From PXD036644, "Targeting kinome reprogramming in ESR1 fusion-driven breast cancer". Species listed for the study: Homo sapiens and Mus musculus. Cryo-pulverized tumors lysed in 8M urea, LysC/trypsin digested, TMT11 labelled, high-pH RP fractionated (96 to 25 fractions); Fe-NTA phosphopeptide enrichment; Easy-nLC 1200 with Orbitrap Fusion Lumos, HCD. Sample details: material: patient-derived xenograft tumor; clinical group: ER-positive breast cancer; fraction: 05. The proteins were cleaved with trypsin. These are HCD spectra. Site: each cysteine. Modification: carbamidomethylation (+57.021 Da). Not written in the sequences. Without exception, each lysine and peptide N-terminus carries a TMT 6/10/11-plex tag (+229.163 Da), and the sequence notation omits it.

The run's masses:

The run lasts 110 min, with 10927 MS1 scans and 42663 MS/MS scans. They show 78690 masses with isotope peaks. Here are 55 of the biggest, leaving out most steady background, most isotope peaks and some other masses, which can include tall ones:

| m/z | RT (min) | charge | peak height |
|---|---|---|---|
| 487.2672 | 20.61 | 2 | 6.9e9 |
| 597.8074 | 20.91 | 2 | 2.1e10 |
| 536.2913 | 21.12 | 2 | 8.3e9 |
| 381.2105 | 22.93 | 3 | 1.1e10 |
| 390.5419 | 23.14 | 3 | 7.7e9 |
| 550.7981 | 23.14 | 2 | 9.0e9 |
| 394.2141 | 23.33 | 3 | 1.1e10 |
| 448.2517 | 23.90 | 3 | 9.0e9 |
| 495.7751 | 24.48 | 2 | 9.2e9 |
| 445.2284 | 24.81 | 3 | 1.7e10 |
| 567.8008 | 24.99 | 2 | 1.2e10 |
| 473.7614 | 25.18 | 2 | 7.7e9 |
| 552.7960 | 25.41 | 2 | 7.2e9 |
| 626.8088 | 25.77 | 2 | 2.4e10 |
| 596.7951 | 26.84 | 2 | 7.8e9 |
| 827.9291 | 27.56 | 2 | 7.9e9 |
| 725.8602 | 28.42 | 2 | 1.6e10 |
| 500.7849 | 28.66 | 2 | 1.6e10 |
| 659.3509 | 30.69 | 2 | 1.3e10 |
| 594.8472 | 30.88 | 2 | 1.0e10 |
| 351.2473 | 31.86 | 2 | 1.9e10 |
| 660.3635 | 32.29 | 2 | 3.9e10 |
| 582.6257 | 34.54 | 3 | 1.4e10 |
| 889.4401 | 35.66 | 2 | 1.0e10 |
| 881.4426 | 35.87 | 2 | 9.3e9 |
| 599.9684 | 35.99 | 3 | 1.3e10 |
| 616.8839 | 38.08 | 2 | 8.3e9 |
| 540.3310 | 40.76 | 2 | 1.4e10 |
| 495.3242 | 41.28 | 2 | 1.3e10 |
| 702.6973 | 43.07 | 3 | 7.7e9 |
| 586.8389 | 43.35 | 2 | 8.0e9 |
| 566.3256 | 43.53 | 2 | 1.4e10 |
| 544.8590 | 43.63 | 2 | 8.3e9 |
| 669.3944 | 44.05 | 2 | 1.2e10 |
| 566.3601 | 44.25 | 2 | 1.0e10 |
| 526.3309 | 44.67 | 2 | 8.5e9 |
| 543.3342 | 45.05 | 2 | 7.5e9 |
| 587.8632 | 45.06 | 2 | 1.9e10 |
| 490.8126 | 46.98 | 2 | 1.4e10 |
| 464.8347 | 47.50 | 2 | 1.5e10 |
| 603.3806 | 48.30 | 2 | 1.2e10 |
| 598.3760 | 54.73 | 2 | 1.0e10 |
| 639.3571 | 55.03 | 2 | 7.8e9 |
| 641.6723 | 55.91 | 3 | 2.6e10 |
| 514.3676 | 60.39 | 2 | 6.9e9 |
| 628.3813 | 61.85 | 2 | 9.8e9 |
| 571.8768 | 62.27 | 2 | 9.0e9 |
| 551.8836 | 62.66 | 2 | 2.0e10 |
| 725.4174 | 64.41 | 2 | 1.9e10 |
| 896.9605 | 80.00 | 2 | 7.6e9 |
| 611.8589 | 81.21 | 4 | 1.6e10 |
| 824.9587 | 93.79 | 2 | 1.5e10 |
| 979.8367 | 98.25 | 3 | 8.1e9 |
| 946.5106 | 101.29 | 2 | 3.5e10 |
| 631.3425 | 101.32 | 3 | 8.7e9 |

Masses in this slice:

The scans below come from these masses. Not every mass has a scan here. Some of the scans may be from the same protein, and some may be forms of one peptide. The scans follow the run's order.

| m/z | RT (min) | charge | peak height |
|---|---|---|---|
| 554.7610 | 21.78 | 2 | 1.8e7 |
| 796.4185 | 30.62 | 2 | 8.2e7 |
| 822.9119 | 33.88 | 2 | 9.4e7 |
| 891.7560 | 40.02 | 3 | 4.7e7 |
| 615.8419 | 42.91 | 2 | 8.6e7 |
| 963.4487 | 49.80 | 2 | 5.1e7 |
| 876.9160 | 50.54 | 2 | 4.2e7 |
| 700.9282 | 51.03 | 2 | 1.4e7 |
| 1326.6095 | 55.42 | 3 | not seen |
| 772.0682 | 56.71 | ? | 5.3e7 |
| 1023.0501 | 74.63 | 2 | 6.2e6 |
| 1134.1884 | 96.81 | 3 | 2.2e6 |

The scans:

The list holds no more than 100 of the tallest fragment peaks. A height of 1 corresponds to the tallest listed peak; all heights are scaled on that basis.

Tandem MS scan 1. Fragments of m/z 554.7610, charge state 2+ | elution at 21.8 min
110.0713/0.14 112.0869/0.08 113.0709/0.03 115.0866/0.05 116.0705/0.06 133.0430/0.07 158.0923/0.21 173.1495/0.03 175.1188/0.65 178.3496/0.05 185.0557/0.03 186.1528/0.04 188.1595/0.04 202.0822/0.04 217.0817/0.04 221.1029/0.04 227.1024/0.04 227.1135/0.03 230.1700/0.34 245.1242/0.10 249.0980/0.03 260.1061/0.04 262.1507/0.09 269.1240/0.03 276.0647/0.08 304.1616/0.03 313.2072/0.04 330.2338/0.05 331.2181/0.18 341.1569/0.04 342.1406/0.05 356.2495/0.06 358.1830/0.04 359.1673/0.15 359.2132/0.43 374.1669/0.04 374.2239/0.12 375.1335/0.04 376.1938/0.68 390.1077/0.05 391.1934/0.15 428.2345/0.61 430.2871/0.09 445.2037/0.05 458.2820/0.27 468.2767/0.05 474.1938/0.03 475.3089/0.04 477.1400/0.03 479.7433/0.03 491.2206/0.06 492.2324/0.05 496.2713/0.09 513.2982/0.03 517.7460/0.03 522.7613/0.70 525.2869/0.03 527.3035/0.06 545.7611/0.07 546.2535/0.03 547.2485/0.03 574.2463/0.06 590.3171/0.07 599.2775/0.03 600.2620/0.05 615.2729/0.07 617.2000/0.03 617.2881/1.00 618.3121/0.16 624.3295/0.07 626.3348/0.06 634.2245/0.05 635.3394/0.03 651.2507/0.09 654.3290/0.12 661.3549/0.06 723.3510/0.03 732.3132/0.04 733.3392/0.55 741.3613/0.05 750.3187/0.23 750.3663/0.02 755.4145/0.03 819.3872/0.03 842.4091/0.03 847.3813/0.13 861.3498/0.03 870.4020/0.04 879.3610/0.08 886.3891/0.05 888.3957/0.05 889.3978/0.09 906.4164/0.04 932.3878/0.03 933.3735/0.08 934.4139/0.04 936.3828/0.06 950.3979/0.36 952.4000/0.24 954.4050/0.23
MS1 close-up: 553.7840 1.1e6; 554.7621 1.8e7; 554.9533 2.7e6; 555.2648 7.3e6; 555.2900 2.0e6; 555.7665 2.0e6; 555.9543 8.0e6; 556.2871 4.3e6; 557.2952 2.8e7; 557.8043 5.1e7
Fragment ions:
- 175.1188: y1+
- 262.1507: y2+
- 376.1938: y3+
- 491.2206: y4+
- 651.2507: y5+
- 750.3187: y6+
- 359.2132: b1+
- 458.2820: b2+
- 618.3121: b3+
- 733.3392: b4+
- 847.3813: b5+
- 934.4139: b6+
- 158.0923: y1-NH3+
- 245.1242: y2-NH3+
- 358.1830: y3-H2O+
- 359.1673: y3-NH3+
- 474.1938: y4-NH3+
- 634.2245: y5-NH3+
- 732.3132: y6-H2O+
- 331.2181: a1+
- 430.2871: a2+
- 590.3171: a3+
- 819.3872: a5+
- 906.4164: a6+
- 545.7611: precursor-H2O++
- 546.2535: precursor-NH3++
- 375.1335: internal VCD
- 390.1077: internal CDN
- 477.1400: internal CDNS
- 112.0869: immonium R-NH3
- 133.0430: immonium C(cam)
- 230.1700: whole tag
Sequence: EVCDNSR (probable)

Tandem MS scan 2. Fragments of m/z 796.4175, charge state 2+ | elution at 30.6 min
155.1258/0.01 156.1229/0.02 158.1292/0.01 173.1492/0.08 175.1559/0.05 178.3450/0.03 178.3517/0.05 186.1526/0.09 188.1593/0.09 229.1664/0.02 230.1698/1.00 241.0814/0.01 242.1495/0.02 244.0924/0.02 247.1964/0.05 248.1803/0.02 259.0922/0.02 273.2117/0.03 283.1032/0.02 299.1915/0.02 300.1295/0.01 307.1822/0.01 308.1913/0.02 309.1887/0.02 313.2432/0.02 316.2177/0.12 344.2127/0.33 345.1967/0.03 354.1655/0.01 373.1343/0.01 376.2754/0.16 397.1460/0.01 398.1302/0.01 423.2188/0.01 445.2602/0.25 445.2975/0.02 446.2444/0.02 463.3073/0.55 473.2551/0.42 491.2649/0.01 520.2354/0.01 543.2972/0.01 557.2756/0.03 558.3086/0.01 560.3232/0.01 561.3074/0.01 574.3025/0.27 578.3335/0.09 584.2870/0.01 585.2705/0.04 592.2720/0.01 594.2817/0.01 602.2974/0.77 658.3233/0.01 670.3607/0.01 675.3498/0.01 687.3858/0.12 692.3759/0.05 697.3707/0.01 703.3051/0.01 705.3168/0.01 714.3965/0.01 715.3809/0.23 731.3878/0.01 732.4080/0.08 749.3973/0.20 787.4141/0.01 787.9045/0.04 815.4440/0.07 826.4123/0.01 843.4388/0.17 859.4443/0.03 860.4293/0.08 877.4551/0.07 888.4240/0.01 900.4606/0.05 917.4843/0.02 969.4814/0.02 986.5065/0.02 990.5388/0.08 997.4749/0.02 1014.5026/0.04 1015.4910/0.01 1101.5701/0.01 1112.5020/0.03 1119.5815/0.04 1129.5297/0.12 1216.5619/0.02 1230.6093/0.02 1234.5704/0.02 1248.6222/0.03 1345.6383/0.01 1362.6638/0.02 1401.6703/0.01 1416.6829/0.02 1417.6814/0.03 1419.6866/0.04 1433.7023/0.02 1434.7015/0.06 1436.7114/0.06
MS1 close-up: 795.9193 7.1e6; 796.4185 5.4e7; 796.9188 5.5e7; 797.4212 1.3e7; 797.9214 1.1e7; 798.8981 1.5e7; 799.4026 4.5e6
Fragment ions:
- 376.2754: y1+
- 463.3073: y2+
- 578.3335: y3+
- 692.3759: y4+
- 749.3973: y5+
- 877.4551: y6+
- 990.5388: y7+
- 1119.5815: y8+
- 1248.6222: y9+
- 344.2127: b1+
- 473.2551: b2+
- 602.2974: b3+
- 715.3809: b4+
- 843.4388: b5+
- 900.4606: b6+
- 1014.5026: b7+
- 1129.5297: b8+
- 1216.5619: b9+
- 445.2975: y2-H2O+
- 560.3232: y3-H2O+
- 561.3074: y3-NH3+
- 675.3498: y4-NH3+
- 731.3878: y5-H2O+
- 859.4443: y6-H2O+
- 860.4293: y6-NH3+
- 1101.5701: y8-H2O+
- 1230.6093: y9-H2O+
- 584.2870: b3-H2O+
- 585.2705: b3-NH3+
- 697.3707: b4-H2O+
- 826.4123: b5-NH3+
- 997.4749: b7-NH3+
- 1112.5020: b8-NH3+
- 316.2177: a1+
- 445.2602: a2+
- 574.3025: a3+
- 687.3858: a4+
- 815.4440: a5+
- 986.5065: a7+
- 787.4141: precursor-H2O++
- 787.9045: precursor-NH3++
- 241.0814: internal EE-H2O
- 242.1495: internal LQ
- 259.0922: internal EE
- 300.1295: internal QGN
- 230.1698: whole tag
Sequence: NEELQGNDSK (secure)

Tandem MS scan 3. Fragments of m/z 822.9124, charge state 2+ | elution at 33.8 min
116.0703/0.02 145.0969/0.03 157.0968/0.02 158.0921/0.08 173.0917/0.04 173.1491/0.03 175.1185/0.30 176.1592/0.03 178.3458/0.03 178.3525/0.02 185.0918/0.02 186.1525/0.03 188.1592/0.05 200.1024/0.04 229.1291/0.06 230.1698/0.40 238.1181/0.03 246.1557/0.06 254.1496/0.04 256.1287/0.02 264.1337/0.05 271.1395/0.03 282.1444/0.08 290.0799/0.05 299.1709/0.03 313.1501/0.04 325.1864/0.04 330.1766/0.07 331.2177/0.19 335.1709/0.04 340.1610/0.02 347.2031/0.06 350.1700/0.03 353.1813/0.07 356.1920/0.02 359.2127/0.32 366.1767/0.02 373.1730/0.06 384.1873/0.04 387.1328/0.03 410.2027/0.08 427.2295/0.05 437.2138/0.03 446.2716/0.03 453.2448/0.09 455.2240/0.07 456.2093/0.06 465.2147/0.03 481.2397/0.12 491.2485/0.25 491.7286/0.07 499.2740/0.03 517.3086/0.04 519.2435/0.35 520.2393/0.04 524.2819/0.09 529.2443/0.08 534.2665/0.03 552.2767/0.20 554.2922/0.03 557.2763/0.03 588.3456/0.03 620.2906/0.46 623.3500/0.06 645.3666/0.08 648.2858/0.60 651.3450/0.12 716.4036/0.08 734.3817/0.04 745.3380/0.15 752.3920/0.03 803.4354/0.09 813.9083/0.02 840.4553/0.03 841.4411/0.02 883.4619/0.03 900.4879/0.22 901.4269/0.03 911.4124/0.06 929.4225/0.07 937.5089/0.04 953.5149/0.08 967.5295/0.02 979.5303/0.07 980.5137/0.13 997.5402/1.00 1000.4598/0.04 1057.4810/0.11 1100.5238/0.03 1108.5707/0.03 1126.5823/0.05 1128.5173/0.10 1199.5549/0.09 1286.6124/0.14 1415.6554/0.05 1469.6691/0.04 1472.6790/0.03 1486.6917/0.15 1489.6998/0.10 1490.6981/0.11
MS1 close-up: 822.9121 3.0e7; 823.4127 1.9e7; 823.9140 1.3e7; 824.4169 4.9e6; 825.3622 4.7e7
Fragment ions:
- 175.1185: y1+
- 246.1557: y2+
- 347.2031: y3+
- 446.2716: y4+
- 517.3086: y5+
- 588.3456: y6+
- 645.3666: y7+
- 716.4036: y8+
- 803.4354: y9+
- 900.4879: y10+
- 997.5402: y11+
- 499.2740: y11++
- 1126.5823: y12+
- 1286.6124: y13+
- 359.2127: b1+
- 519.2435: b2+
- 648.2858: b3+
- 745.3380: b4+
- 929.4225: b6+
- 1000.4598: b7+
- 1057.4810: b8+
- 1128.5173: b9+
- 1199.5549: b10+
- 158.0921: y1-NH3+
- 229.1291: y2-NH3+
- 330.1766: y3-NH3+
- 883.4619: y10-NH3+
- 979.5303: y11-H2O+
- 980.5137: y11-NH3+
- 1108.5707: y12-H2O+
- 911.4124: b6-H2O+
- 331.2177: a1+
- 491.2485: a2+
- 620.2906: a3+
- 901.4269: a6+
- 1100.5238: a9+
- 813.9083: precursor-H2O++
- 145.0969: internal TA-CO
- 157.0968: internal PS-CO
- 173.0917: internal TA
- 185.0918: internal PS
- 200.1024: internal AGA
- 238.1181: internal PSA-H2O
- 256.1287: internal PSA
- 264.1337: internal PPS-H2O
- 271.1395: internal AGAA
- 282.1444: internal PPS
- 290.0799: internal CE
- 299.1709: internal GAAV
- 313.1501: internal PSAG
- 353.1813: internal PPSA
- 384.1873: internal PSAGA
- 387.1328: internal CEP
- 410.2027: internal PPSAG
- 455.2240: internal PSAGAA
- 481.2397: internal PPSAGA
- 230.1698: whole tag
Sequence: ECEPPSAGAAVTAR (secure)

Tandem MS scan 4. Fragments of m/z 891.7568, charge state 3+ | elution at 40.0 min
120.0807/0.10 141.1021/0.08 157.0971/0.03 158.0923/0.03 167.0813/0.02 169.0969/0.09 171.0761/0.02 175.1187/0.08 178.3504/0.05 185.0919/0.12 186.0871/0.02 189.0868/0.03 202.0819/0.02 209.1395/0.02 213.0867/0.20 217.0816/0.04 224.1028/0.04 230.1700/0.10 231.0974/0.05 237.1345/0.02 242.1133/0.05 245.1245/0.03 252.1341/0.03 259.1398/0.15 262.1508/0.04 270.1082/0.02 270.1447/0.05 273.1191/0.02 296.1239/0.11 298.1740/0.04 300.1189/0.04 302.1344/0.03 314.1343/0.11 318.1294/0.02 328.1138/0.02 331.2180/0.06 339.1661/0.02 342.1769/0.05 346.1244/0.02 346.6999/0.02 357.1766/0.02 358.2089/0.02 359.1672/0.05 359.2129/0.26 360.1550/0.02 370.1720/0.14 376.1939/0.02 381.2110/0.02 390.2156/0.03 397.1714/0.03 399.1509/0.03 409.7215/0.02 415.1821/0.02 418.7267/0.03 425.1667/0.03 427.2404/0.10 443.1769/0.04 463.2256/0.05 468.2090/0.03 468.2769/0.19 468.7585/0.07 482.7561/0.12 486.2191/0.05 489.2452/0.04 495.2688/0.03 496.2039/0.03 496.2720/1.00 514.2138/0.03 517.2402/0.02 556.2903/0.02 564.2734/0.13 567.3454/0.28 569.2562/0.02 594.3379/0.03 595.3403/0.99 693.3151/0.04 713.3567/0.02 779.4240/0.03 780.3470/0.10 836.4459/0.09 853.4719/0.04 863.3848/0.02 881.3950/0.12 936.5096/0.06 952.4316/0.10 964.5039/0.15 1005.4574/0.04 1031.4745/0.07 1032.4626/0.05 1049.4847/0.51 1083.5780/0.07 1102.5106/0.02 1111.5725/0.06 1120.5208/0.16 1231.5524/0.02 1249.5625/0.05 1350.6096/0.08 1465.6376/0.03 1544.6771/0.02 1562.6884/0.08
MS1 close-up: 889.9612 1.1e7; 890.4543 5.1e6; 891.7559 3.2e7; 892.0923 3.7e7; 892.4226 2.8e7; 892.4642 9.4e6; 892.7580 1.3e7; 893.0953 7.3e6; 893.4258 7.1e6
Fragment ions:
- 175.1187: y1+
- 262.1508: y2+
- 376.1939: y3+
- 463.2256: y4+
- 564.2734: y5+
- 693.3151: y6+
- 780.3470: y7+
- 881.3950: y8+
- 952.4316: y9+
- 1049.4847: y10+
- 1120.5208: y11+
- 1249.5625: y12+
- 1350.6096: y13+
- 1465.6376: y14+
- 1562.6884: y15+
- 359.2129: b1+
- 496.2720: b2+
- 595.3403: b3+
- 298.1740: b3++
- 346.6999: b4++
- 779.4240: b5+
- 390.2156: b5++
- 836.4459: b6+
- 418.7267: b6++
- 964.5039: b7+
- 482.7561: b7++
- 1111.5725: b8+
- 556.2903: b8++
- 158.0923: y1-NH3+
- 245.1245: y2-NH3+
- 359.1672: y3-NH3+
- 863.3848: y8-H2O+
- 468.2090: y9-NH3++
- 1031.4745: y10-H2O+
- 1032.4626: y10-NH3+
- 1102.5106: y11-H2O+
- 1231.5524: y12-H2O+
- 1544.6771: y15-H2O+
- 381.2110: b5-H2O++
- 409.7215: b6-H2O++
- 331.2180: a1+
- 468.2769: a2+
- 567.3454: a3+
- 936.5096: a7+
- 1083.5780: a8+
- 141.1021: internal AP-CO
- 157.0971: internal PS-CO
- 167.0813: internal PS-H2O
- 169.0969: internal AP
- 171.0761: internal TS-H2O
- 185.0919: internal PS
- 186.0871: internal GQ
- 189.0868: internal TS
- 202.0819: internal SN
- 209.1395: internal HV-CO
- 213.0867: internal PD
- 217.0816: internal DT
- 224.1028: internal PSG-H2O
- 231.0974: internal TE
- 237.1345: internal HV
- 242.1133: internal PSG
- 252.1341: internal PAT-H2O
- 270.1447: internal PAT
- 273.1191: internal SGQ
- 296.1239: internal PDT-H2O
- 300.1189: internal TSE-H2O
- 302.1344: internal TEA
- 314.1343: internal PDT
- 318.1294: internal TSE
- 328.1138: internal DTE-H2O
- 346.1244: internal DTE
- 357.1766: internal PATS
- 360.1550: internal FPD
- 370.1720: internal PSGQ
- 443.1769: internal PDTE
- 486.2191: internal PATSE
- 514.2138: internal PDTEA
- 517.2402: internal PSGQF
- 120.0807: immonium F
- 230.1700: whole tag
Sequence: EHVPSGQFPDTEAPATSETSNSR (secure)

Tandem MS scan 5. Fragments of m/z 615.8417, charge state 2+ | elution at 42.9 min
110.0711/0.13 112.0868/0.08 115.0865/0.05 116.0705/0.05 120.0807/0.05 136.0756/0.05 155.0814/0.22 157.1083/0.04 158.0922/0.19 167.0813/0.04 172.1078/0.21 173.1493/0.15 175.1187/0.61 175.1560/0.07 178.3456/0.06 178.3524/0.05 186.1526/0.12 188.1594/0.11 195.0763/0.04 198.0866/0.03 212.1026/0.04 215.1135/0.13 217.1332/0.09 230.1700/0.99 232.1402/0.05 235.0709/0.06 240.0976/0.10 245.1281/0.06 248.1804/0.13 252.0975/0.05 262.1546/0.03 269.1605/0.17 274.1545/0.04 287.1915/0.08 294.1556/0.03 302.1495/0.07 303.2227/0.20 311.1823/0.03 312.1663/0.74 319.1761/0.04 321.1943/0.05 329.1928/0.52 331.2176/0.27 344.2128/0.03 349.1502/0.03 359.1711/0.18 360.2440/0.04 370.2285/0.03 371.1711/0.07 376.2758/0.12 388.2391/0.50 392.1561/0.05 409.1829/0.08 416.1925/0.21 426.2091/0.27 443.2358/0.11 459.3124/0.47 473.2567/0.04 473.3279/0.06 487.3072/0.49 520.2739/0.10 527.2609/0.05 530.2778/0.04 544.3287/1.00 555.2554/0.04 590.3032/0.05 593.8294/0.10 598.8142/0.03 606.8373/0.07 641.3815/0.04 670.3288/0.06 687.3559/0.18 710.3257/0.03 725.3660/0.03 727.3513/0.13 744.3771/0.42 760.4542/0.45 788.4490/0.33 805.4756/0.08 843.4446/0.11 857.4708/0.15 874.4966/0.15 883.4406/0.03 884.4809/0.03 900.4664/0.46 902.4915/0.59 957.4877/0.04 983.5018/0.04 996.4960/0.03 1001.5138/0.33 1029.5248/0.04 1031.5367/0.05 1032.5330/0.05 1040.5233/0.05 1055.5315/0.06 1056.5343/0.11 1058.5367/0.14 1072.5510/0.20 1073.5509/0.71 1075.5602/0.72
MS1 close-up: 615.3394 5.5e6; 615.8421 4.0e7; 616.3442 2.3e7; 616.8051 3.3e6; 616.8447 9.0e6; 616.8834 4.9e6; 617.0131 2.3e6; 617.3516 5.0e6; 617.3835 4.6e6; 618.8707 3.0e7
Fragment ions:
- 175.1187: y1+
- 232.1402: y2+
- 329.1928: y3+
- 443.2358: y4+
- 590.3032: y5+
- 687.3559: y6+
- 744.3771: y7+
- 843.4446: y8+
- 900.4664: y9+
- 331.2176: b1+
- 388.2391: b2+
- 487.3072: b3+
- 544.3287: b4+
- 641.3815: b5+
- 788.4490: b6+
- 902.4915: b7+
- 157.1083: y1-H2O+
- 158.0922: y1-NH3+
- 215.1135: y2-NH3+
- 311.1823: y3-H2O+
- 312.1663: y3-NH3+
- 426.2091: y4-NH3+
- 670.3288: y6-NH3+
- 727.3513: y7-NH3+
- 883.4406: y9-NH3+
- 370.2285: b2-H2O+
- 884.4809: b7-H2O+
- 303.2227: a1+
- 360.2440: a2+
- 459.3124: a3+
- 760.4542: a6+
- 874.4966: a7+
- 606.8373: precursor-H2O++
- 155.0814: internal GP
- 212.1026: internal NP
- 217.1332: internal PF-CO
- 245.1281: internal PF
- 302.1495: internal GPF
- 359.1711: internal PFN
- 416.1925: internal GPFN
- 112.0868: immonium R-NH3
- 120.0807: immonium F
- 230.1700: whole tag
Sequence: TGVGPFNPGR (secure)

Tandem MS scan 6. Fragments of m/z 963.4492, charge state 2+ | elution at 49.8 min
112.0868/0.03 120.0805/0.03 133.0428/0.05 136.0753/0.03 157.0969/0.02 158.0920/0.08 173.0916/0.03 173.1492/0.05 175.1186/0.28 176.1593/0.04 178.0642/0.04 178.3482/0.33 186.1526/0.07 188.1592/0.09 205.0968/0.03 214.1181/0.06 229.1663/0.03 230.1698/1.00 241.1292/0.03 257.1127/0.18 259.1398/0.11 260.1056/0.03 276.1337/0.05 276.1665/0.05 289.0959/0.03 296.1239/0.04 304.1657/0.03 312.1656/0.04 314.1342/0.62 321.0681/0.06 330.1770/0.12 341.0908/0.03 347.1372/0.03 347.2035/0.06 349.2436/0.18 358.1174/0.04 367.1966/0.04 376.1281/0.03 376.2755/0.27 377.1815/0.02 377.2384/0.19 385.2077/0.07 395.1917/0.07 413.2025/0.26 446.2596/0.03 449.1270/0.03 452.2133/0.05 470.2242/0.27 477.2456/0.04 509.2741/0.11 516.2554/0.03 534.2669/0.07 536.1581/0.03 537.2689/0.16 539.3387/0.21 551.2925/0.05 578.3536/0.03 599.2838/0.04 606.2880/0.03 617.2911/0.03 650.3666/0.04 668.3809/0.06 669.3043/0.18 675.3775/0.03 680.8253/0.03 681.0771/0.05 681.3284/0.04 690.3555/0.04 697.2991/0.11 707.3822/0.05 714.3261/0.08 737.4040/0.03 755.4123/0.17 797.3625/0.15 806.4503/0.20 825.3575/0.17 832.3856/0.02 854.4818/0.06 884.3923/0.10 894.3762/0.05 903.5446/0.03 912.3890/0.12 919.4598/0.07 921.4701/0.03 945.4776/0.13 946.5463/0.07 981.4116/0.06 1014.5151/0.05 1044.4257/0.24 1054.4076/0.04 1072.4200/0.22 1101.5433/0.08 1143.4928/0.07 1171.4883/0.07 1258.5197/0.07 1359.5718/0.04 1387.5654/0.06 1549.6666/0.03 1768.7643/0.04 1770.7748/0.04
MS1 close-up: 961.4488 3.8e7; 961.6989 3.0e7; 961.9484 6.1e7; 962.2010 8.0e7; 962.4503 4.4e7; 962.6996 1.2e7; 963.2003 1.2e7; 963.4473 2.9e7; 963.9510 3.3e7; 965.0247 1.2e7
Fragment ions:
- 376.2755: y1+
- 539.3387: y2+
- 668.3809: y3+
- 755.4123: y4+
- 854.4818: y5+
- 1014.5151: y6+
- 1101.5433: y7+
- 1549.6666: y10+
- 377.2384: b1+
- 537.2689: b2+
- 697.2991: b3+
- 825.3575: b4+
- 912.3890: b5+
- 1072.4200: b6+
- 1171.4883: b7+
- 1258.5197: b8+
- 1387.5654: b9+
- 650.3666: y3-H2O+
- 737.4040: y4-H2O+
- 894.3762: b5-H2O+
- 1054.4076: b6-H2O+
- 349.2436: a1+
- 509.2741: a2+
- 669.3043: a3+
- 797.3625: a4+
- 884.3923: a5+
- 1044.4257: a6+
- 1143.4928: a7+
- 1359.5718: a9+
- 347.1372: internal SCV
- 358.1174: internal CQS-H2O
- 376.1281: internal CQS
- 449.1270: internal CCQ
- 536.1581: internal CCQS
- 120.0805: immonium F
- 133.0428: immonium C(cam)
- 136.0753: immonium Y
- 230.1698: whole tag
Sequence: FCCQSCVSEYK (secure)

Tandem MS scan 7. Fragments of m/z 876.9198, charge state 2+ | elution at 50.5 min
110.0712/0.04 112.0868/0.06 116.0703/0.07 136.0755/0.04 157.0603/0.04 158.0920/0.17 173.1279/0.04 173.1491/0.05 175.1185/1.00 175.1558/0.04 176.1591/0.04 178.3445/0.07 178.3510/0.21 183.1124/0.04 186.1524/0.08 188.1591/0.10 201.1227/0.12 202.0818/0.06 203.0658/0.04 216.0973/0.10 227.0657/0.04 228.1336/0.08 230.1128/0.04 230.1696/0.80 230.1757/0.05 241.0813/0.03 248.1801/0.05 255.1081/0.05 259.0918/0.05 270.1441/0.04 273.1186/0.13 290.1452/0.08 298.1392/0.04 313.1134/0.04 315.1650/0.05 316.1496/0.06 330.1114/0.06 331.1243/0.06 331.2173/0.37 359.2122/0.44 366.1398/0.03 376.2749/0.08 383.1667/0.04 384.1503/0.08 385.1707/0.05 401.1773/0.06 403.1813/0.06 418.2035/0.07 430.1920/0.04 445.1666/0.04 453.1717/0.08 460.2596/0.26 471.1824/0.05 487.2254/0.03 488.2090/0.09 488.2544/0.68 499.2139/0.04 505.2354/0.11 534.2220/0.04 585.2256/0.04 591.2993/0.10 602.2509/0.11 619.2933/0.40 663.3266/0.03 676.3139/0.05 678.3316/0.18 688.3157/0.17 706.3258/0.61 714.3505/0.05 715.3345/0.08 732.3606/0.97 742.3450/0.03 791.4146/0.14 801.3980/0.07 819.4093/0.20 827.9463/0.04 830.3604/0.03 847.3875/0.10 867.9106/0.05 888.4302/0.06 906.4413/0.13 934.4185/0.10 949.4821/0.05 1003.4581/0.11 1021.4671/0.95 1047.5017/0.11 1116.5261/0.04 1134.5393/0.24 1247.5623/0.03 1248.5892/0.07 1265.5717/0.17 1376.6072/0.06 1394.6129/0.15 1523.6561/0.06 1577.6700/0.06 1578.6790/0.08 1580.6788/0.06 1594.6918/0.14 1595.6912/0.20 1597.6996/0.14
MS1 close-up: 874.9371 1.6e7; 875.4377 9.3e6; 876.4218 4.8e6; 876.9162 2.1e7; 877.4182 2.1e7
Fragment ions:
- 175.1185: y1+
- 290.1452: y2+
- 418.2035: y3+
- 505.2354: y4+
- 732.3606: y6+
- 847.3875: y7+
- 934.4185: y8+
- 1047.5017: y9+
- 1265.5717: y11+
- 1394.6129: y12+
- 359.2122: b1+
- 488.2544: b2+
- 619.2933: b3+
- 706.3258: b4+
- 819.4093: b5+
- 906.4413: b6+
- 1021.4671: b7+
- 1248.5892: b9+
- 158.0920: y1-NH3+
- 273.1186: y2-NH3+
- 401.1773: y3-NH3+
- 487.2254: y4-H2O+
- 488.2090: y4-NH3+
- 602.2509: y5-NH3+
- 714.3505: y6-H2O+
- 715.3345: y6-NH3+
- 830.3604: y7-NH3+
- 1247.5623: y11-H2O+
- 1376.6072: y12-H2O+
- 688.3157: b4-H2O+
- 801.3980: b5-H2O+
- 888.4302: b6-H2O+
- 1003.4581: b7-H2O+
- 331.2173: a1+
- 460.2596: a2+
- 591.2993: a3+
- 678.3316: a4+
- 791.4146: a5+
- 867.9106: precursor-H2O++
- 173.1279: internal SL-CO
- 183.1124: internal SL-H2O
- 201.1227: internal SL
- 202.0818: internal NS
- 203.0658: internal SD
- 216.0973: internal SQ
- 228.1336: internal LN
- 298.1392: internal LSD-H2O
- 313.1134: internal SQD-H2O
- 315.1650: internal LNS
- 316.1496: internal LSD
- 331.1243: internal SQD
- 403.1813: internal SLSD
- 430.1920: internal SDLN
- 445.1666: internal NSQD
- 112.0868: immonium R-NH3
- 230.1696: whole tag
Sequence: EEMSLSDLNSQDR (secure)

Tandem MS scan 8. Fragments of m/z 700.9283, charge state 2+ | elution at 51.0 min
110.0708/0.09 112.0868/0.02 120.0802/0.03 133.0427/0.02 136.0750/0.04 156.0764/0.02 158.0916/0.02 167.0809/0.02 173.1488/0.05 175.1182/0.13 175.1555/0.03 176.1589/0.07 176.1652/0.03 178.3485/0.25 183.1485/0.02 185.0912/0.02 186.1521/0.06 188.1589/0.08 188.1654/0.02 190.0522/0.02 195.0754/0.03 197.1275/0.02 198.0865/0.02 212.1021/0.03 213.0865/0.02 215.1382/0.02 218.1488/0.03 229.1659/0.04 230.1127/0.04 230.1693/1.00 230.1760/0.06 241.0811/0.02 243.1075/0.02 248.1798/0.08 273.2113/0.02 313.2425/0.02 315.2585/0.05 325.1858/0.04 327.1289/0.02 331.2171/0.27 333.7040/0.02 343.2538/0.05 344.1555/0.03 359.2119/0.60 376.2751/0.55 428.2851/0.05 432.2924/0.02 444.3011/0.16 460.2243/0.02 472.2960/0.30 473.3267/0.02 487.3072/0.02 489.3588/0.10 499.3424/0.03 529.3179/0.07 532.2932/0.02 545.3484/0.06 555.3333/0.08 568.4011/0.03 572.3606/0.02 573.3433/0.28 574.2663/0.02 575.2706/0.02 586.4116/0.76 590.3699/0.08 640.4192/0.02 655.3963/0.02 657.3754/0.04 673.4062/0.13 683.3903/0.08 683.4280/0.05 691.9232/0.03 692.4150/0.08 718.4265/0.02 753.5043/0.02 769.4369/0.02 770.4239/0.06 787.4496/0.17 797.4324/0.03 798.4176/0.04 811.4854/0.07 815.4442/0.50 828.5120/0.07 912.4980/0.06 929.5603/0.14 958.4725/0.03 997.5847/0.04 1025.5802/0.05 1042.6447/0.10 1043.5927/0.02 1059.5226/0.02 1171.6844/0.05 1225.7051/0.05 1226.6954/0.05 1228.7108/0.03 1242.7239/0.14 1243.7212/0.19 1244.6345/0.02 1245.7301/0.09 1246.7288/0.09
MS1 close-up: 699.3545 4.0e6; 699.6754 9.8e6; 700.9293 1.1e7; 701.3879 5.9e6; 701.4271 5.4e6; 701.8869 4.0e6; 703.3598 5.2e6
Fragment ions:
- 376.2751: y1+
- 489.3588: y2+
- 586.4116: y3+
- 828.5120: y5+
- 929.5603: y6+
- 1042.6447: y7+
- 359.2119: b1+
- 472.2960: b2+
- 573.3433: b3+
- 815.4442: b5+
- 912.4980: b6+
- 1025.5802: b7+
- 568.4011: y3-H2O+
- 683.4280: y4-NH3+
- 811.4854: y5-NH3+
- 555.3333: b3-H2O+
- 683.3903: b4-H2O+
- 797.4324: b5-H2O+
- 798.4176: b5-NH3+
- 331.2171: a1+
- 444.3011: a2+
- 545.3484: a3+
- 787.4496: a5+
- 997.5847: a7+
- 691.9232: precursor-H2O++
- 692.4150: precursor-NH3++
- 197.1275: internal LT-H2O
- 212.1021: internal NP
- 215.1382: internal LT
- 230.1127: internal TQ
- 243.1075: internal QN
- 325.1858: internal NPL
- 344.1555: internal TQN
- 230.1693: whole tag
Sequence: ELTQNPLK (secure)

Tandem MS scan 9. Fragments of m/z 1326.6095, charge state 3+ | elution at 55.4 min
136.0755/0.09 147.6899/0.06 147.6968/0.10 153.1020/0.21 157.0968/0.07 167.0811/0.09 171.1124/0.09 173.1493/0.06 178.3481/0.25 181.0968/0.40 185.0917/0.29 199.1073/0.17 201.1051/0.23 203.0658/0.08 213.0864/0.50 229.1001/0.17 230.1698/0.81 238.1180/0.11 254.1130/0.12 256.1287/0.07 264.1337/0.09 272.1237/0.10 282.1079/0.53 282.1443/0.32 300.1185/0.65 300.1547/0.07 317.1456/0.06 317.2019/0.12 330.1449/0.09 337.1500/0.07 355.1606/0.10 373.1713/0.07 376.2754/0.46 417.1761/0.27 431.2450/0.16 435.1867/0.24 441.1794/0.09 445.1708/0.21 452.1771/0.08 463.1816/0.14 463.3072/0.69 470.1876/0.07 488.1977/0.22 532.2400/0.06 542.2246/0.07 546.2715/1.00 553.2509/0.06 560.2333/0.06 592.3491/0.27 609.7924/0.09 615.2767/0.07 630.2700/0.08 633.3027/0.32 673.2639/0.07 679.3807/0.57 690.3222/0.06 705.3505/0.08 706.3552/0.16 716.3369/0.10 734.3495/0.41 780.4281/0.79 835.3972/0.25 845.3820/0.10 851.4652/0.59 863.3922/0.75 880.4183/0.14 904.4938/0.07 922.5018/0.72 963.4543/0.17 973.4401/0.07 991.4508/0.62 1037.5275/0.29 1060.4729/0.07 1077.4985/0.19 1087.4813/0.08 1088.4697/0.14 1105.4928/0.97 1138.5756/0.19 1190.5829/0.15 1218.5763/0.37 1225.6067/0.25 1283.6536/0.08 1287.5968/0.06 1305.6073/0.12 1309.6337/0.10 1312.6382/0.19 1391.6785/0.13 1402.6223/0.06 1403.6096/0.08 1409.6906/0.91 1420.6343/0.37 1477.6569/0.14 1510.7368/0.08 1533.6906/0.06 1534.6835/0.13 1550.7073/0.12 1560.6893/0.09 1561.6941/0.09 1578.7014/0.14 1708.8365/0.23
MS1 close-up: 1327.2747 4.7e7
Fragment ions: no assignments
Sequence: no confident match
Several fragments fit a peptide of similar m/z: SNDSTEQNLSDGTPMPDSYPTTPSSTDAATSESK [z=3] - y1+ 376.2754, b2+ 431.2450, y2+ 463.3072, b3+ 546.2715, y3+ 592.3491, b4+ 633.3027, y4+ 679.3807, b5+ 734.3495, y5+ 780.4281, y6+ 851.4652, b6+ 863.3922, y7+ 922.5018, b7+ 991.4508, y8+ 1037.5275, b8+ 1105.4928, y9+ 1138.5756, b9+ 1218.5763, y10+ 1225.6067, b10+ 1305.6073, y11+ 1312.6382, y12+ 1409.6906, b11+ 1420.6343, b12+ 1477.6569, y13+ 1510.7368, b13+ 1578.7014, y15+ 1708.8365

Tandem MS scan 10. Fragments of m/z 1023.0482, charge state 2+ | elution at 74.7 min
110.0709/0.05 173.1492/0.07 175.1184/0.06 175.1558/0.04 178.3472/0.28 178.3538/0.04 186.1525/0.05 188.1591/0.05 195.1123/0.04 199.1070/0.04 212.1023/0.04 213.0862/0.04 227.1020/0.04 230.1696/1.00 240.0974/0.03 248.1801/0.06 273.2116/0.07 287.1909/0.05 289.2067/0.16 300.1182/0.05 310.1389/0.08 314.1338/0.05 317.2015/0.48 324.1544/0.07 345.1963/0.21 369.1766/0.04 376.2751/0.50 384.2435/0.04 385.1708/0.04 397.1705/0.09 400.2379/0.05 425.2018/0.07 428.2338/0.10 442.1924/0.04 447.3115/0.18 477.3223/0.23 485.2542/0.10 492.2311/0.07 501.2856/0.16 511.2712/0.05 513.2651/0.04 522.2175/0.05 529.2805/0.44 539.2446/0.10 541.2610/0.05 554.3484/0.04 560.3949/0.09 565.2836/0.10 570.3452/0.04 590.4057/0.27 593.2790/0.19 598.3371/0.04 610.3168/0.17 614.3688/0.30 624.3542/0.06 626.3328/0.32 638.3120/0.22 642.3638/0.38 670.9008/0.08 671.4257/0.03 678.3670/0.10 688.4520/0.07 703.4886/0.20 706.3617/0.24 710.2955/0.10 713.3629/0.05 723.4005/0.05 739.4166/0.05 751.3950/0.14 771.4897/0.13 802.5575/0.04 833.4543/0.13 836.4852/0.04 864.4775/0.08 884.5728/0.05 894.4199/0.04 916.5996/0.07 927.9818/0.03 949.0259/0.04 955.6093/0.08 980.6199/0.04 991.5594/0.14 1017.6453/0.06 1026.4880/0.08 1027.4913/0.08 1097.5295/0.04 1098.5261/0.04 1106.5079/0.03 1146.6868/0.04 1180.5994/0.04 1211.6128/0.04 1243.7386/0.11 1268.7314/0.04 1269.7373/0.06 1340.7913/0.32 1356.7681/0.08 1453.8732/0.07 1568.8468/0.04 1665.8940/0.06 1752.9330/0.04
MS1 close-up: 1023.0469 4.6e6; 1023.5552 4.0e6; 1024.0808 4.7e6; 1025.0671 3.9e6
Fragment ions:
- 376.2751: y1+
- 447.3115: y2+
- 560.3949: y3+
- 688.4520: y4+
- 317.2015: b1+
- 626.3328: b4+
- 713.3629: b5+
- 1026.4880: b8+
- 1097.5295: b9+
- 671.4257: y4-NH3+
- 771.4897: y5-CH4SO+
- 884.5728: y6-CH4SO+
- 955.6093: y7-CH4SO+
- 1268.7314: y10-CH4SO+
- 289.2067: a1+
- 598.3371: a4+
- 230.1696: whole tag
- 1027.4913: b8+ iso1
- 1098.5261: b9+ iso1
Sequence: SPPDSPTDALM[+15.9949]QLAK (probable)

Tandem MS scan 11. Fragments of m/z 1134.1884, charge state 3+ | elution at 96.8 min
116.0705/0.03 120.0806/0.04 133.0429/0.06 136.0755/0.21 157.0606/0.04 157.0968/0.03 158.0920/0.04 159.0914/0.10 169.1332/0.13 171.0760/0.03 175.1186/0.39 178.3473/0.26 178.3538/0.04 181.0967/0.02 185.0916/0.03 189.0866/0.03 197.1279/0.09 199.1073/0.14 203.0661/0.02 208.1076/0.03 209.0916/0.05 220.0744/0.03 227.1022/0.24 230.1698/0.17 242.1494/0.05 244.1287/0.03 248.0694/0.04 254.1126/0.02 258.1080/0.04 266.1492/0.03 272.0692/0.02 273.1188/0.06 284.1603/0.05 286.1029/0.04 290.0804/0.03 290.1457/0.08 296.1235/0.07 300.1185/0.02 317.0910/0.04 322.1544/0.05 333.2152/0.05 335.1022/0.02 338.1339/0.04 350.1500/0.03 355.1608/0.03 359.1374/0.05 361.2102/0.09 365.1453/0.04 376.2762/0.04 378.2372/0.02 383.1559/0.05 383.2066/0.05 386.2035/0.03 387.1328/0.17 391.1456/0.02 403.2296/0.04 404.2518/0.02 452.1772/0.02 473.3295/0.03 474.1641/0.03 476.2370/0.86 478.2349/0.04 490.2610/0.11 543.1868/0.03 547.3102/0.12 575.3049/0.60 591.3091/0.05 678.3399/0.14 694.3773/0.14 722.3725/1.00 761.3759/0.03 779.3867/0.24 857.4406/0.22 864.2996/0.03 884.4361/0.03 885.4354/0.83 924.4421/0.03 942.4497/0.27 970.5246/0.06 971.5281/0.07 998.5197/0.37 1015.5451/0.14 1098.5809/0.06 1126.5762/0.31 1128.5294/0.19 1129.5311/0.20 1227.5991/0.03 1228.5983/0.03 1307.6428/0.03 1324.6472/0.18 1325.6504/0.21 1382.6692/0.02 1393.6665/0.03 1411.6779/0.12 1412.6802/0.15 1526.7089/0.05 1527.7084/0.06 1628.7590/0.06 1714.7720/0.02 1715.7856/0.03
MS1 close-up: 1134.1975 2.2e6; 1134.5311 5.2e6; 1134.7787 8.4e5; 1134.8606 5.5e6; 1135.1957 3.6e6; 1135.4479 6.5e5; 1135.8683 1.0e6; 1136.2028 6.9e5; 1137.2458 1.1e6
Fragment ions:
- 175.1186: y1+
- 290.1457: y2+
- 403.2296: y3+
- 490.2610: y4+
- 591.3091: y5+
- 678.3399: y6+
- 779.3867: y7+
- 942.4497: y8+
- 1128.5294: y9+
- 1227.5991: y10+
- 1324.6472: y11+
- 1411.6779: y12+
- 1526.7089: y13+
- 361.2102: b1+
- 476.2370: b2+
- 575.3049: b3+
- 722.3725: b4+
- 885.4354: b5+
- 998.5197: b6+
- 1126.5762: b7+
- 158.0920: y1-NH3+
- 273.1188: y2-NH3+
- 386.2035: y3-NH3+
- 761.3759: y7-H2O+
- 924.4421: y8-H2O+
- 1393.6665: y12-H2O+
- 333.2152: a1+
- 547.3102: a3+
- 694.3773: a4+
- 857.4406: a5+
- 970.5246: a6+
- 1098.5809: a7+
- 157.0968: internal SP-CO
- 169.1332: internal PV-CO
- 171.0760: internal ST-H2O
- 185.0916: internal SP
- 189.0866: internal ST
- 197.1279: internal PV
- 199.1073: internal PE-CO
- 203.0661: internal DS
- 209.0916: internal PE-H2O
- 220.0744: internal CS-CO
- 227.1022: internal PE
- 242.1494: internal LQ
- 248.0694: internal CS
- 266.1492: internal SPV-H2O
- 272.0692: internal EC-H2O
- 284.1603: internal SPV
- 290.0804: internal EC
- 300.1185: internal DSP
- 317.0910: internal CSS-H2O
- 322.1544: internal WY-CO
- 335.1022: internal CSS
- 350.1500: internal WY
- 355.1608: internal QPE
- 383.2066: internal PVW
- 387.1328: internal PEC
- 391.1456: internal SSTD
- 474.1641: internal PECS
- 120.0806: immonium F
- 133.0429: immonium C(cam)
- 136.0755: immonium Y
- 159.0914: immonium W
- 230.1698: whole tag
- 971.5281: a6+ iso1
- 1129.5311: y9+ iso1
- 1228.5983: y10+ iso1
- 1325.6504: y11+ iso1
- 1412.6802: y12+ iso1
- 1527.7084: y13+ iso1
Sequence: MDVFYLQPECSSSTDSPVWYTSTSLDR (secure)

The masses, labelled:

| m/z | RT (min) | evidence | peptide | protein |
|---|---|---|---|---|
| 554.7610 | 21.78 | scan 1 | EVCDNSR | STBD1 |
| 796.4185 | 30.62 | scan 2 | NEELQGNDSK | ZMYM2 |
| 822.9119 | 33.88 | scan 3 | ECEPPSAGAAVTAR | LNPK |
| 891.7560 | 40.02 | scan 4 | EHVPSGQFPDTEAPATSETSNSR | STBD1 |
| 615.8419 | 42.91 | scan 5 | TGVGPFNPGR | ZMYM2 |
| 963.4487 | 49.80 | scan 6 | FCCQSCVSEYK | ZMYM2 |
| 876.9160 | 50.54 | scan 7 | EEMSLSDLNSQDR | STBD1 |
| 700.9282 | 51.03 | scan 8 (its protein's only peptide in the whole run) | ELTQNPLK | PFKFB4 (rests on one peptide) |
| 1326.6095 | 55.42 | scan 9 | unknown | - |
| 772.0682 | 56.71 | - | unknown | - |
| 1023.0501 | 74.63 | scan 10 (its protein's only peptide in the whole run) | SPPDSPTDALM[+15.9949]QLAK | TLN1 (rests on one peptide) |
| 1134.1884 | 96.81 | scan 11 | MDVFYLQPECSSSTDSPVWYTSTSLDR | ZMYM2 |

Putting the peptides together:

- Scans 1, 4 and 7: 3 peptides of Starch-binding domain-containing protein 1 (STBD1, O95210). These scans cover residues 106-135 and 185-197 of its 358 residues.
- Scans 2, 5, 6 and 11: 4 peptides of Zinc finger MYM-type protein 2 (ZMYM2, Q9UBW7). These scans cover residues 89-98, 254-263, 493-503 and 1322-1348 of its 1377 residues.